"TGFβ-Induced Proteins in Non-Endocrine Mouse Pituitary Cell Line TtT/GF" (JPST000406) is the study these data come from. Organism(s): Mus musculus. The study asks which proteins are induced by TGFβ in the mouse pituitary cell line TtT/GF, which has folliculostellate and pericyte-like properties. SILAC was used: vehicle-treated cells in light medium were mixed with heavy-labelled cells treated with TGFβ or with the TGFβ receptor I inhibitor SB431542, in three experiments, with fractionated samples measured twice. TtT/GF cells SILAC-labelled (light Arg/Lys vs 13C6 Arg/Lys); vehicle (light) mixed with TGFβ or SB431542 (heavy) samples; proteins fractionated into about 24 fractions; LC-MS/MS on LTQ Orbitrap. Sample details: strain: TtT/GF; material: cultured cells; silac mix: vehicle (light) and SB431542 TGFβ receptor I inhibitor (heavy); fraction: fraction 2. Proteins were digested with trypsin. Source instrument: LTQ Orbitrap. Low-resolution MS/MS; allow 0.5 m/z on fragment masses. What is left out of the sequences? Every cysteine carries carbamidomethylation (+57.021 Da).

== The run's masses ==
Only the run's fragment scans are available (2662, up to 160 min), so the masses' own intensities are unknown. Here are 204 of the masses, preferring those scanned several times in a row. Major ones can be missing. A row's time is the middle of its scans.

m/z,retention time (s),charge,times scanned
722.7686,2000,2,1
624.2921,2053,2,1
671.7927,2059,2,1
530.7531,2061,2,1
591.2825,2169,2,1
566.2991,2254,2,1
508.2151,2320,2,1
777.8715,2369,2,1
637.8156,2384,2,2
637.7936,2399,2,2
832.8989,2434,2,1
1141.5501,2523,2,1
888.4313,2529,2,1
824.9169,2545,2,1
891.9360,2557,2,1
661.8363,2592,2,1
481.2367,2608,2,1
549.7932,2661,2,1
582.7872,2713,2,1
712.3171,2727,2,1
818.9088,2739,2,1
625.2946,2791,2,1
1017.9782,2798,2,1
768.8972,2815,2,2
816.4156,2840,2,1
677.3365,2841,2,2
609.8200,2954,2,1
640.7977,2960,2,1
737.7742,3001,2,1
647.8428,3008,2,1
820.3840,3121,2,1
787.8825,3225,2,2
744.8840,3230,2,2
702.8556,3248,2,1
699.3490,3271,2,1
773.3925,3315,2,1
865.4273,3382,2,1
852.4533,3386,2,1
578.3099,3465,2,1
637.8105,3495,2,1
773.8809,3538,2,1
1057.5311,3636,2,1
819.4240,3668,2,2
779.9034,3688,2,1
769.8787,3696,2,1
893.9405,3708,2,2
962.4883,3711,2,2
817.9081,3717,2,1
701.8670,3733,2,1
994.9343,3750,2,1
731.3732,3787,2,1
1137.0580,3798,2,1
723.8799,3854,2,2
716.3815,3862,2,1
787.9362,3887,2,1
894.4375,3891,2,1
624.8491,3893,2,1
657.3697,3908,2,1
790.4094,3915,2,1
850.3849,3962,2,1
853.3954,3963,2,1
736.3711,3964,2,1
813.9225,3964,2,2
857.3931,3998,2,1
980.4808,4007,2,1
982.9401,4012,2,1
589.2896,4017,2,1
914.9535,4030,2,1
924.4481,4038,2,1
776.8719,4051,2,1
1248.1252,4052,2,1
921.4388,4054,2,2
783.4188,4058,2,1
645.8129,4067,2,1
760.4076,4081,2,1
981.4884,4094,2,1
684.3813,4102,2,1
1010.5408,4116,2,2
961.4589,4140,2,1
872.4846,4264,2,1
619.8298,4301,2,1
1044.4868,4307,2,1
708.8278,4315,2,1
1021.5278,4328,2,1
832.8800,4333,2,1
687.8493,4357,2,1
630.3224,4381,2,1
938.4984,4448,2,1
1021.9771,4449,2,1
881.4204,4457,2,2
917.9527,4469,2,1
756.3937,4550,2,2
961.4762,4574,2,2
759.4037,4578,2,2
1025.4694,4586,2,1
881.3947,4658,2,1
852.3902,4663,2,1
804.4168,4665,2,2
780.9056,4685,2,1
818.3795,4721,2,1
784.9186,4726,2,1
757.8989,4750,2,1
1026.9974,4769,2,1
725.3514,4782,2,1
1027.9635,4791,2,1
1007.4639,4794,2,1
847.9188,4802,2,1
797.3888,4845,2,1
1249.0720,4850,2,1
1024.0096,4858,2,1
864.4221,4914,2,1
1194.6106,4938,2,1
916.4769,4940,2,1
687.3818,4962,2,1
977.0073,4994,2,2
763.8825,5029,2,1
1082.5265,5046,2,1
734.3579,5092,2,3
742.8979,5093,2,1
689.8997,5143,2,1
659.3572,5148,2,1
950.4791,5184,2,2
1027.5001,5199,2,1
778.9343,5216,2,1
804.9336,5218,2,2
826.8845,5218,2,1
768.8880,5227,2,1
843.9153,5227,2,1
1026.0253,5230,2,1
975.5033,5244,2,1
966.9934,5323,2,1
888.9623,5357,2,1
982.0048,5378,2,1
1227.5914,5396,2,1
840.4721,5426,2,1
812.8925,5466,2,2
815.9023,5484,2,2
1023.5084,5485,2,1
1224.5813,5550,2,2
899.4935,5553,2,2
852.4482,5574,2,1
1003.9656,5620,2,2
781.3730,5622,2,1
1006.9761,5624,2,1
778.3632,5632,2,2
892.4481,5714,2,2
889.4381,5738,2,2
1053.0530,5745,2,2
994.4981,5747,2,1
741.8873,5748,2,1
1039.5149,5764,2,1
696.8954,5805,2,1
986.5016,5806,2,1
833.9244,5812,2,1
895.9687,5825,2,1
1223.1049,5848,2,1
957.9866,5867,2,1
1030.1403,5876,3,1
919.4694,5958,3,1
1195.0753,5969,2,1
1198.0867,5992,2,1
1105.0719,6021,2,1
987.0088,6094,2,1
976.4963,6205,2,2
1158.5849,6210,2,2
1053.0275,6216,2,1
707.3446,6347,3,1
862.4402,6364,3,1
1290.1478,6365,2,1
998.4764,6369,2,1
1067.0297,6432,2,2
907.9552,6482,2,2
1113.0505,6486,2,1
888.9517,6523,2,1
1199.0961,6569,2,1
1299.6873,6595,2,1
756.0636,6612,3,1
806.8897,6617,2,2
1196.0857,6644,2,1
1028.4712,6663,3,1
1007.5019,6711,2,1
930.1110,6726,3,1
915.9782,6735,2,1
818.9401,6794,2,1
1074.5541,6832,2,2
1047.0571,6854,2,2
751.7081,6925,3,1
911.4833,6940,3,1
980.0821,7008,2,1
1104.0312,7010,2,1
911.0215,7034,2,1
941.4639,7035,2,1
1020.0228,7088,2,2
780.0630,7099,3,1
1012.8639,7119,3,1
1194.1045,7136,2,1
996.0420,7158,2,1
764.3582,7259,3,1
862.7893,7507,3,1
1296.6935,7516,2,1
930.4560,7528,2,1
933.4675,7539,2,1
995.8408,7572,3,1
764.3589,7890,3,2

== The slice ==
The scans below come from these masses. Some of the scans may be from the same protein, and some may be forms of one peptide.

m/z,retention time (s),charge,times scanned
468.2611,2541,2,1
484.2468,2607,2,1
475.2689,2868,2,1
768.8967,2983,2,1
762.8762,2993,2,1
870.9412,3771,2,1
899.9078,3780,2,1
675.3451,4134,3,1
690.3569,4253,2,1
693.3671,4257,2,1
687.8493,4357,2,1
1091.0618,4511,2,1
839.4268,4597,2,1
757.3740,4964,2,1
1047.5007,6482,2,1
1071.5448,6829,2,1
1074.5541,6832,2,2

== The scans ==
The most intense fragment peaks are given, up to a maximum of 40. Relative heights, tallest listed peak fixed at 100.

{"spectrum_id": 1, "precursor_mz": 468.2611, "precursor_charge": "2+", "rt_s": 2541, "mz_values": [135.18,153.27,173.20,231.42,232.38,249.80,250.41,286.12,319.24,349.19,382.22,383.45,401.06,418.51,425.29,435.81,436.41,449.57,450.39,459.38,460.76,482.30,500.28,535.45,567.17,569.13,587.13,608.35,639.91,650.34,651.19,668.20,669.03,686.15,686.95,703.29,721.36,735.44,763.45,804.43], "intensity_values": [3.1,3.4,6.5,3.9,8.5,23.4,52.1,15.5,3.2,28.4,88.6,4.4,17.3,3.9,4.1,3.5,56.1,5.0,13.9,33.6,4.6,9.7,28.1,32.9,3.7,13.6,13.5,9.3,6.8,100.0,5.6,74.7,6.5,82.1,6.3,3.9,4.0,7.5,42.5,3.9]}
Annotation: y6+ 650.34; y7++ 382.22; b7+ 686.15; y4+ 436.41; y2+ 250.41; y7+ 763.45; precursor-H2O++ 459.38; y5+ 535.45; y3+ 349.19; b5+ 500.28; b4+ 401.06; b3+ 286.12; b6-H2O+ 569.13; b6+ 587.13; b5-H2O+ 482.30; b2+ 173.20; b7+ M+1 686.95; y6+ M+1 651.19; y1+ 153.27; y1-H2O+ 135.18
Suggested sequence: GDIDVSVPK[+6.0201]
Reliability: 99%
Source protein: AHNAK nucleoprotein (Ahnak, E9Q616)

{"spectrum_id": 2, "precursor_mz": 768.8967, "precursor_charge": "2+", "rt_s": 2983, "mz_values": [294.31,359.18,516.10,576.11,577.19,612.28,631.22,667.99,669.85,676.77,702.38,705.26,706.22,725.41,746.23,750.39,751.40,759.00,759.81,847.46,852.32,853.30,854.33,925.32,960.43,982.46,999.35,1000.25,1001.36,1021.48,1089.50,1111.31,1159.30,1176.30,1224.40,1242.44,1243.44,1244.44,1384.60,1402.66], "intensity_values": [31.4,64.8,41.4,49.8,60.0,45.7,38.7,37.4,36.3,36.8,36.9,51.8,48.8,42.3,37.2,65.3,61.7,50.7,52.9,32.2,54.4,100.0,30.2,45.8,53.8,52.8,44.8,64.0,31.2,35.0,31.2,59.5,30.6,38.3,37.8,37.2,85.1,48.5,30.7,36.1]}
Annotation: b5+ 577.19; y8+ 960.43; precursor-H2O++ 759.81; y4+ 516.10; y5+ 631.22; y6+ 746.23; y12+ 1402.66; b9+ 1021.48; y7+ 847.46; y9+ 1089.50; b12+ 1384.60
Suggested sequence: K[+6.0201]DVVELTDDTFDK[+6.0201]
Reliability: 99%
Source protein: Protein disulfide-isomerase A6 (Pdia6, Q922R8)

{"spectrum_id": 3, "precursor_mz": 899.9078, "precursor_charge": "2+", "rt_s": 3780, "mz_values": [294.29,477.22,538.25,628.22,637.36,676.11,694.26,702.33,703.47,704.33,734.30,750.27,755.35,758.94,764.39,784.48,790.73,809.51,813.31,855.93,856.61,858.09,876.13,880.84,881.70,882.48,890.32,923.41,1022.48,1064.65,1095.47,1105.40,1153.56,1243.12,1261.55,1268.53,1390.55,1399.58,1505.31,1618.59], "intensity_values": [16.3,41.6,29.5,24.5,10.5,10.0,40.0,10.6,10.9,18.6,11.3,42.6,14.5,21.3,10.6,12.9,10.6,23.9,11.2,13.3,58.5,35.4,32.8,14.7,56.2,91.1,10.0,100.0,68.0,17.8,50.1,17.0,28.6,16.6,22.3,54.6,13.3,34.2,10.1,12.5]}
Annotation: y8+ 923.41; y9+ 1022.48; y11+ 1268.53; y6+ 694.26; y12+ 1399.58; y4+ 538.25; y10+ 1153.56; b6-H2O+ 628.22; y7+ 809.51; b12+ 1261.55; b10+ 1105.40; y2+ 294.29; y13-H2O++ 755.35; b13+ 1390.55; b15+ 1618.59; y13++ 764.39; y5+ 637.36
Suggested sequence: EAAQMDMVNDGVEDLR[+6.0201]
Reliability: 99%
Source protein: Glutathione S-transferase P 1 (Gstp1, P19157)

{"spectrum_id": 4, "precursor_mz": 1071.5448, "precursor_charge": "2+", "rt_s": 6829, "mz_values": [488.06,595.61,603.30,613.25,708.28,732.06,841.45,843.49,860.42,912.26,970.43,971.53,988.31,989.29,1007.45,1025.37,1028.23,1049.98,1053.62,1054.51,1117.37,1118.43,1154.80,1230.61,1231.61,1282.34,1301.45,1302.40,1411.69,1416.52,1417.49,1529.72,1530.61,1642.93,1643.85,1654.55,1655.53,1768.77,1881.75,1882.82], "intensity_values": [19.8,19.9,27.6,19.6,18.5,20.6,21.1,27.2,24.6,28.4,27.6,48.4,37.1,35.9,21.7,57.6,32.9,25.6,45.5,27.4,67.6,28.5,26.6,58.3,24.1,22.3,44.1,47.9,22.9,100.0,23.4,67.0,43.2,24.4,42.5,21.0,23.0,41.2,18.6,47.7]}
Annotation: y12+ 1416.52; y9+ 1117.37; y13+ 1529.72; y10+ 1230.61; b10+ 1025.37; y11+ 1301.45; y13+ M+1 1530.61; b16+ 1768.77; y8+ 988.31; y9+ M+1 1118.43; b9+ 912.26; y8-H2O+ 970.43; y5+ 603.30; y7+ 860.42; y14+ 1642.93; y10+ M+1 1231.61; y12+ M+1 1417.49; b15+ M+1 1655.53; b12+ 1282.34; b10-H2O+ 1007.45; b8+ 841.45; b15+ 1654.55; y6+ 732.06; y4+ 488.06; b6+ 613.25; b17+ 1881.75; b7-H2O+ 708.28
Suggested sequence: TPMGIILDALEQQEDNINK
Reliability: 99%
Source protein: PRA1 family protein 3 (Arl6ip5, Q8R5J9)

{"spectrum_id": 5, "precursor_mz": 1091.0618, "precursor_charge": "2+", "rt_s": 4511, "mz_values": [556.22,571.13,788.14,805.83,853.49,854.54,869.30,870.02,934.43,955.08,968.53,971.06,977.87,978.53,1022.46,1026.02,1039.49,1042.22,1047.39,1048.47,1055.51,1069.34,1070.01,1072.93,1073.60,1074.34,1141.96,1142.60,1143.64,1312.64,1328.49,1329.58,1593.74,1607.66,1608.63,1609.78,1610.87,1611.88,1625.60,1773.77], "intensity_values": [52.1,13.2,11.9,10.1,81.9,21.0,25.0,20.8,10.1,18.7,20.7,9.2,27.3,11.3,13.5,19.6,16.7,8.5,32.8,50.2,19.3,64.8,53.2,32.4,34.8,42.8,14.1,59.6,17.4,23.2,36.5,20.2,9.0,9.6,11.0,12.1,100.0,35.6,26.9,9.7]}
Annotation: y15+ 1610.87; y7+ 853.49; y10+ 1142.60; y4+ 556.22; b13+ 1328.49; y15+ M+1 1611.88; y18++ 977.87; b16+ 1625.60; b8+ 869.30; y12+ 1312.64; y7+ M+1 854.54; y8+ 968.53; b13+ M+1 1329.58; y9+ 1055.51; y10+ M+1 1143.64; b10+ 1039.49; b10-NH3+ 1022.46; b5+ 571.13; b16-NH3+ M+1 1609.78; b16-NH3+ 1608.63; y15++ 805.83; y17++ 934.43; b16-H2O+ 1607.66; y15-NH3+ 1593.74
Suggested sequence: LLSQEPSNGISSDPTVFLDR[+6.0201]
Reliability: 99%
Source protein: Transportin-3 (Tnpo3, Q6P2B1)

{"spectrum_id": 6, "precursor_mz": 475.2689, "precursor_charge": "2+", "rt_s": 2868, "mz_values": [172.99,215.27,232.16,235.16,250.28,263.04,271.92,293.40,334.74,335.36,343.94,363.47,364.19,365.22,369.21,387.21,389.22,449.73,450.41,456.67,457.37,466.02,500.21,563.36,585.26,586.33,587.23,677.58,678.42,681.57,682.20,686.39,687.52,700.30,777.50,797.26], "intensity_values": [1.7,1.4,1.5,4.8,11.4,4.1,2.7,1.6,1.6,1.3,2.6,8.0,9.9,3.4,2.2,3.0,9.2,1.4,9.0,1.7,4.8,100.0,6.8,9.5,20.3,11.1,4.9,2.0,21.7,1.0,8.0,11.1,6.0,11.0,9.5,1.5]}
Annotation: precursor-H2O++ 466.02; y6+ 678.42; y2+ 250.28; b7+ 700.30; y7+ 777.50; y5+ 563.36; y7++ 389.22; y4+ 450.41; b7-H2O+ 682.20; y3+ 363.47; b5+ 500.21; b4+ 387.21; b3+ 271.92; b4-H2O+ 369.21
Suggested sequence: GDVDISLPK[+6.0201]
Reliability: 99%
Source protein: AHNAK nucleoprotein (Ahnak, E9Q616)

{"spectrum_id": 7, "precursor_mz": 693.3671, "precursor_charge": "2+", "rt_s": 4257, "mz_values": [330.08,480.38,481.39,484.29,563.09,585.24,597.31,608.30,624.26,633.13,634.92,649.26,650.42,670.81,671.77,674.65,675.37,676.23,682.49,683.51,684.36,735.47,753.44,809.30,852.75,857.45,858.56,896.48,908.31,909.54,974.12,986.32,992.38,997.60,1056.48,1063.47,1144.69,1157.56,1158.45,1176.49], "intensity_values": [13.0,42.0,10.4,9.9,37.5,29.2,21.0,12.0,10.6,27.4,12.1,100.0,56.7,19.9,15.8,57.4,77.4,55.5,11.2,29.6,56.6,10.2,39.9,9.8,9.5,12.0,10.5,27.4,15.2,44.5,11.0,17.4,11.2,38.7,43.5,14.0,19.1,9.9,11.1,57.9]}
Annotation: b11+ 1176.49; precursor-H2O++ 684.36; y9+ 909.54; y10+ 1056.48; y7+ 753.44; y11++ 585.24; b6+ 633.13; b10+ 1063.47; b3+ 330.08; b9+ 992.38; b11-H2O+ 1158.45; y6+ 624.26
Suggested sequence: TDIFGVEETAIGK[+6.0201]
Reliability: 99%
Source protein: Splicing factor 3A subunit 1 (Sf3a1, Q8K4Z5)

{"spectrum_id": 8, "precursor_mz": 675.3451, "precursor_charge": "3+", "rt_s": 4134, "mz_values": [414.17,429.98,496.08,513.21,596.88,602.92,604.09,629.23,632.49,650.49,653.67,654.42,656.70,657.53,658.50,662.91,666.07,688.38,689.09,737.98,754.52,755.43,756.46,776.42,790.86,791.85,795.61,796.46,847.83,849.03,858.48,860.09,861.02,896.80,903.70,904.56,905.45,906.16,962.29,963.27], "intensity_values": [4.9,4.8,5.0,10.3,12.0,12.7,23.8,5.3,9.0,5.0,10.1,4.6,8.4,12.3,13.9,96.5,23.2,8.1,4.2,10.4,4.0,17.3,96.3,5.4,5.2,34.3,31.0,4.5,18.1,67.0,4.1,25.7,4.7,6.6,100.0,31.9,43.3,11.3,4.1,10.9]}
Annotation: y13++ 756.46; y15++ 849.03; y16++ 905.45; y14++ 791.85; y17++ 963.27; b5+ 513.21; y11++ 650.49; y7++ 429.98; y7+ 858.48
Suggested sequence: VDINAPDVDVQGPDWHLK[+6.0201]
Reliability: 90%
Source protein: AHNAK nucleoprotein (Ahnak, E9Q616)

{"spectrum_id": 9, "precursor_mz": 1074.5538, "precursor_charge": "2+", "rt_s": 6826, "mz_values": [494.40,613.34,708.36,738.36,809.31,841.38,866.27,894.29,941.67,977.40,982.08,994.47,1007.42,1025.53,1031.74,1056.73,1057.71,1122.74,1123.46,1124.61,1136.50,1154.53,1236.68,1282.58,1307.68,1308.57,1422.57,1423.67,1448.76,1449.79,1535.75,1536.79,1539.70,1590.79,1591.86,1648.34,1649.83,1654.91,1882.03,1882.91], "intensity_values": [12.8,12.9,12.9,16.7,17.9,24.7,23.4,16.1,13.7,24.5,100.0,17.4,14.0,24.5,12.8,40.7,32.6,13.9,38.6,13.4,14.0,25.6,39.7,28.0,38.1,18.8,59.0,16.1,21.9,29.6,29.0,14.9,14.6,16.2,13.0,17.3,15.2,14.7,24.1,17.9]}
Compared with scan 4, this peptide measures about 6.02 Da heavier. Recurring here: scan 4's b6+, b8+, b10+, b12+, b15+ and b17+. Moved by the same mass: scan 4's y4+ to 494.40, y6+ to 738.36, y7+ to 866.27, y8+ to 994.47, y9+ to 1123.46.
Annotation: y12+ 1422.57; y10+ 1236.68; y9+ 1123.46; y11+ 1307.68; y13+ 1535.75; b12+ 1282.58; b11+ 1154.53; b8+ 841.38; b10+ 1025.53; y8-NH3+ 977.40; b17+ 1882.03; y7+ 866.27; y11+ M+1 1308.57; b17+ M+1 1882.91; y8+ 994.47; y6+ 738.36; y12+ M+1 1423.67; y13+ M+1 1536.79; b15+ 1654.91; b14+ 1539.70; b11-H2O+ 1136.50; y9+ M+1 1124.61; b7-H2O+ 708.36; b6+ 613.34; y4+ 494.40
Suggested sequence: TPMGIILDALEQQEDNINK[+6.0201]
Reliability: 99%
Source protein: PRA1 family protein 3 (Arl6ip5, Q8R5J9)

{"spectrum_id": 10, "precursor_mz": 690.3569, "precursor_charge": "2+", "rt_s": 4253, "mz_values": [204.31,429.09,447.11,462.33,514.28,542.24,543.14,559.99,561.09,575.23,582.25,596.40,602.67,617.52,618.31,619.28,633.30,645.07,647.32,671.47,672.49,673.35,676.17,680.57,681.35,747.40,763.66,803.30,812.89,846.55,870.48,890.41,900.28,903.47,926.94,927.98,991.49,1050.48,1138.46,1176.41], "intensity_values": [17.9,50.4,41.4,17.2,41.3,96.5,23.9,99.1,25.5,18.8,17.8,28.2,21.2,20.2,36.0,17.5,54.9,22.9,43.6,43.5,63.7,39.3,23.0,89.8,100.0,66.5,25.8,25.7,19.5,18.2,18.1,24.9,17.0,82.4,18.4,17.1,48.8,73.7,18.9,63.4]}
Against scan 7, this peptide measures about 6.02 Da lighter. Shared peaks include scan 7's b6+ and b11+. Moved by the same mass, divided by the ion's charge: that scan's y6+ to 618.31, y7+ to 747.40, y9+ to 903.47, y10+ to 1050.48, y11++ to 582.25.
Annotation: precursor-H2O++ 681.35; y9+ 903.47; y10+ 1050.48; y7+ 747.40; b11+ 1176.41; b6+ 633.30; y6+ 618.31; y8+ 846.55; y11++ 582.25; y6+ M+1 619.28
Suggested sequence: TDIFGVEETAIGK
Reliability: 99%
Source protein: Splicing factor 3A subunit 1 (Sf3a1, Q8K4Z5)

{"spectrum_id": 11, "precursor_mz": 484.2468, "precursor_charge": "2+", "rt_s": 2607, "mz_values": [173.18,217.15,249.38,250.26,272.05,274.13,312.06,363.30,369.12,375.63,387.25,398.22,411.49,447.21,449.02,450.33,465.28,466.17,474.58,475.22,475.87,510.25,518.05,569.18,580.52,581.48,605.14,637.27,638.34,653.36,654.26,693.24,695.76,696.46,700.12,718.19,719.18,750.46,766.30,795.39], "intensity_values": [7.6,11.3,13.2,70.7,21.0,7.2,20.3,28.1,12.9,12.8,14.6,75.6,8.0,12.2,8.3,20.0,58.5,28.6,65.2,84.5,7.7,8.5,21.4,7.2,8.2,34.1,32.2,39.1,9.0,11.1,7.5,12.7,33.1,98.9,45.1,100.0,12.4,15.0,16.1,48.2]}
Annotation: b7+ 718.19; y6+ 696.46; precursor-H2O++ 475.22; y7++ 398.22; y2+ 250.26; y7+ 795.39; y5+ 581.48; b6+ 605.14; y3+ 363.30; b5+ 518.05; b3+ 272.05; y4+ 450.33; b4+ 387.25; b4-H2O+ 369.12; b7+ M+1 719.18; b2+ 173.18
Suggested sequence: GDVDMSLPK[+6.0201]
Reliability: 99%
Source protein: AHNAK nucleoprotein (Ahnak, E9Q616)

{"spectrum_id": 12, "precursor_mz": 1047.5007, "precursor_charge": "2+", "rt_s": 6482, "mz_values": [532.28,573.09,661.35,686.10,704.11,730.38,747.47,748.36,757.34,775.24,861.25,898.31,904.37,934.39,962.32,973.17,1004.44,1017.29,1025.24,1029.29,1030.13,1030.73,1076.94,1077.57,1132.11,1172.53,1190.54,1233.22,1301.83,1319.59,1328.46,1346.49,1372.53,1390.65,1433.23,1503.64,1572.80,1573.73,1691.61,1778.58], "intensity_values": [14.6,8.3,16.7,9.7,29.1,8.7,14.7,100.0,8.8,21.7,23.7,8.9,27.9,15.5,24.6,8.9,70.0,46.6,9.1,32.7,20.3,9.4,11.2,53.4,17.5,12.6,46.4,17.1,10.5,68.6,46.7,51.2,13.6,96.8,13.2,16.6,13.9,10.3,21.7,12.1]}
Annotation: y6+ 748.36; y12+ 1390.65; y11+ 1319.59; y9+ 1077.57; b13+ 1346.49; b13-H2O+ 1328.46; b10+ 1017.29; y10+ 1190.54; b7+ 704.11; b9+ 904.37; y8+ 962.32; y7+ 861.25; b8+ 775.24; b16+ 1691.61; b12+ 1233.22; y5+ 661.35; y13+ 1503.64; y4+ 532.28; y12-H2O+ 1372.53; y10-H2O+ 1172.53; b17+ 1778.58; b7-H2O+ 686.10; b8-H2O+ 757.34; b6-H2O+ 573.09
Suggested sequence: AAFDDAIAELDTLSEESYK[+6.0201]
Reliability: 99%
Source protein: 14-3-3 protein epsilon (Ywhae, P62259)

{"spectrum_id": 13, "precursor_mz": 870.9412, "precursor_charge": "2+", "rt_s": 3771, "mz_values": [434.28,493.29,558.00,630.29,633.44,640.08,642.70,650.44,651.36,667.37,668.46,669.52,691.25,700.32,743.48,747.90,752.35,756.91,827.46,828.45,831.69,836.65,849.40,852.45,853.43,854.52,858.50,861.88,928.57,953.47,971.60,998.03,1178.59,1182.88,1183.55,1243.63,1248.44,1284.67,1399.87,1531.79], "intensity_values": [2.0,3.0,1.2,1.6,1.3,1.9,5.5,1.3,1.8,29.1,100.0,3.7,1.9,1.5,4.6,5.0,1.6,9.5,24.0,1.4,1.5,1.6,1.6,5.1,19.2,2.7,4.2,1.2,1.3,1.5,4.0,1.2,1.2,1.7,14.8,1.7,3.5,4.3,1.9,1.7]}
Annotation: y11+ 1183.55; y14++ 756.91; y12++ 642.70; y14-H2O++ 747.90; y7+ 743.48; y12+ 1284.67; y8+ 858.50; y9+ 971.60; y5+ 493.29; b14+ 1531.79
Suggested sequence: LDIDTPDIDIHGPEGK[+6.0201]
Reliability: 99%
Source protein: AHNAK nucleoprotein (Ahnak, E9Q616)

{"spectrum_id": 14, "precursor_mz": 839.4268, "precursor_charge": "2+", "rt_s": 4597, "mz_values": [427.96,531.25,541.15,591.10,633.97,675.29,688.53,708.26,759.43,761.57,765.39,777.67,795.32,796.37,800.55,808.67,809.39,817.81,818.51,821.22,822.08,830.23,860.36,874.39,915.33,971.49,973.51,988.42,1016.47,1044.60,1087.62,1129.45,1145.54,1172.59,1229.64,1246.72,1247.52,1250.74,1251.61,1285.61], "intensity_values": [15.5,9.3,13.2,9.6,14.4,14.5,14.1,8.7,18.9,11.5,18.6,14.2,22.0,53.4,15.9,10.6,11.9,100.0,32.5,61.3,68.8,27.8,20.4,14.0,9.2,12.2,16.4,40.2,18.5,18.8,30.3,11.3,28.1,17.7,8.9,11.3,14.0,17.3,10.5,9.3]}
Annotation: b8+ 818.51; precursor-H2O++ 830.23; y7+ 860.36; y9+ 1044.60; b10-H2O+ 1016.47; y11+ 1172.59; y8+ 973.51; b11-H2O+ 1129.45; y4+ 531.25; y12+ 1285.61; b9-H2O+ 915.33
Suggested sequence: NYDIGAALDTIQYSK[+6.0201]
Reliability: 90%
Source protein: Sequestosome-1 (Sqstm1, Q64337)

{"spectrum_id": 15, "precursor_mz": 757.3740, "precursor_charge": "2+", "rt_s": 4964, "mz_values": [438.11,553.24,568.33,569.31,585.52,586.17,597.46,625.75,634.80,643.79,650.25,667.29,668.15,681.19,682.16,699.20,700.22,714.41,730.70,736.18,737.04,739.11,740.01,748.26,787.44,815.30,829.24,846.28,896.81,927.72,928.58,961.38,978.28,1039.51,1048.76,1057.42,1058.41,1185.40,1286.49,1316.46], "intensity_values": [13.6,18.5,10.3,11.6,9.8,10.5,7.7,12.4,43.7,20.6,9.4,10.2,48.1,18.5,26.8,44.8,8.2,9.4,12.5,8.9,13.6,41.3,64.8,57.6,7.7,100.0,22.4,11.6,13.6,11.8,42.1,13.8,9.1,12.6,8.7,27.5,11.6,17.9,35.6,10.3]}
Annotation: y6+ 815.30; precursor-H2O++ 748.26; y5+ 668.15; b6+ 699.20; y7+ 928.58; y10+ 1286.49; y8+ 1057.42; b6-NH3+ 682.16; b7-NH3+ 829.24; y10++ 643.79; b6-H2O+ 681.19; y4+ 553.24; y9+ 1185.40; b8+ 961.38; y3+ 438.11; b5-NH3+ 569.31; b7+ 846.28; b5+ 586.17; b5-H2O+ 568.33; b11-NH3+ 1316.46; y5-H2O+ 650.25; b6+ M+1 700.22
Suggested sequence: LNTQEIFDDWAR[+6.0201]
Reliability: 99%
Source protein: Cytoplasmic dynein 1 heavy chain 1 (Dync1h1, Q9JHU4)

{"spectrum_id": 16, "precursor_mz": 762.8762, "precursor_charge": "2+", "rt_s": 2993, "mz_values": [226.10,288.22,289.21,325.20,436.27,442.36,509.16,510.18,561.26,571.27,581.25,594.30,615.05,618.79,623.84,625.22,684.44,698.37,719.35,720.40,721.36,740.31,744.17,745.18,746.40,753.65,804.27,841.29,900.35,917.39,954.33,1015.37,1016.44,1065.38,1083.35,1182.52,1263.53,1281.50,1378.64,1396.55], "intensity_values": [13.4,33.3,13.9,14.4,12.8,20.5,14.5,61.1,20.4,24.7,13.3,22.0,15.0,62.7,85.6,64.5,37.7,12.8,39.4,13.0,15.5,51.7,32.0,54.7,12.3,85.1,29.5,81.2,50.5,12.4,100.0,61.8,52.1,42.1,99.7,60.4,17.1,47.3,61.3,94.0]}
Annotation: y8+ 954.33; y9+ 1083.35; y12+ 1396.55; precursor-H2O++ 753.65; y7+ 841.29; y5+ 625.22; b9+ 1015.37; b12+ 1378.64; y4+ 510.18; y10+ 1182.52; y6+ 740.31; b8+ 900.35; y11+ 1281.50; b6+ 684.44; b5+ 571.27; b4+ or b8-NH3++ 442.36; b11+ 1263.53; b3-H2O+ 325.20; b2-H2O+ 226.10
Suggested sequence: KDVVELTDDTFDK
Reliability: 99%
Source protein: Protein disulfide-isomerase A6 (Pdia6, Q922R8)

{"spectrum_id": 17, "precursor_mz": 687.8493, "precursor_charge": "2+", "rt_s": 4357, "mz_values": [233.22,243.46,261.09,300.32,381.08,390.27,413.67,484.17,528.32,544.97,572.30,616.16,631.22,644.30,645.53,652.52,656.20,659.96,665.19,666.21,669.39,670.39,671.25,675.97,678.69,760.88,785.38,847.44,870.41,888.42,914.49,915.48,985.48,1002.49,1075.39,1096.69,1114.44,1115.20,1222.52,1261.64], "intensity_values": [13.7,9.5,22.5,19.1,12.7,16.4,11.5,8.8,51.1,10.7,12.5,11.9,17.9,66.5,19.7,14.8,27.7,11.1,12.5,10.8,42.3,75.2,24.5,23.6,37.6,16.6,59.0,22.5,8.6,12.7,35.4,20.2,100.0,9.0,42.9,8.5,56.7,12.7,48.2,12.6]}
Annotation: y8+ 985.48; y6+ 785.38; y9+ 1114.44; y4+ 528.32; b10+ 1222.52; b9+ 1075.39; precursor-H2O++ 678.69; y7+ 914.49; y5+ 656.20; b2+ 261.09; b7+ 847.44; y7+ M+1 915.48; y2+ 300.32; y10++ 631.22; b3+ 390.27; a2+ 233.22; y10+ 1261.64; b5-H2O+ 572.30
Suggested sequence: LFEAEEQDLFK[+6.0201]
Reliability: 99%
Source protein: EH domain-containing protein 1 (Ehd1, Q9WVK4)

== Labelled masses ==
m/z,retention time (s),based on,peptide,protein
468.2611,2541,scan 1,GDIDVSVPK[+6.0201],Ahnak
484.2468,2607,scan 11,GDVDMSLPK[+6.0201],Ahnak
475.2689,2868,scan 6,GDVDISLPK[+6.0201],Ahnak
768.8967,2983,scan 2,K[+6.0201]DVVELTDDTFDK[+6.0201],Pdia6
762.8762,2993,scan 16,KDVVELTDDTFDK,Pdia6
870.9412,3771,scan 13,LDIDTPDIDIHGPEGK[+6.0201],Ahnak
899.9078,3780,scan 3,EAAQMDMVNDGVEDLR[+6.0201],Gstp1
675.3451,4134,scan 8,VDINAPDVDVQGPDWHLK[+6.0201],Ahnak
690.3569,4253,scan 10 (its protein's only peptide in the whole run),TDIFGVEETAIGK,Sf3a1 (rests on one peptide)
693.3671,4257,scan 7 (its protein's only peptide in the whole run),TDIFGVEETAIGK[+6.0201],Sf3a1 (rests on one peptide)
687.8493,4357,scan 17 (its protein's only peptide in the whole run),LFEAEEQDLFK[+6.0201],Ehd1 (rests on one peptide)
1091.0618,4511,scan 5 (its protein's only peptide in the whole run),LLSQEPSNGISSDPTVFLDR[+6.0201],Tnpo3 (rests on one peptide)
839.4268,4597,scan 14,NYDIGAALDTIQYSK[+6.0201],Sqstm1
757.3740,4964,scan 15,LNTQEIFDDWAR[+6.0201],Dync1h1
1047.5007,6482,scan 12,AAFDDAIAELDTLSEESYK[+6.0201],Ywhae
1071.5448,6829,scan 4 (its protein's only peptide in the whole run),TPMGIILDALEQQEDNINK,Arl6ip5 (rests on one peptide)
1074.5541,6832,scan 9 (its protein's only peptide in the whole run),TPMGIILDALEQQEDNINK[+6.0201],Arl6ip5 (rests on one peptide)

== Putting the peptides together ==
- Scans 1, 6, 8, 11 and 13: 5 peptides of AHNAK nucleoprotein (Ahnak, E9Q616). These scans cover residues 2312-2320, 2453-2461, 2478-2495, 2835-2843 and 4338-4353 of its 5656 residues.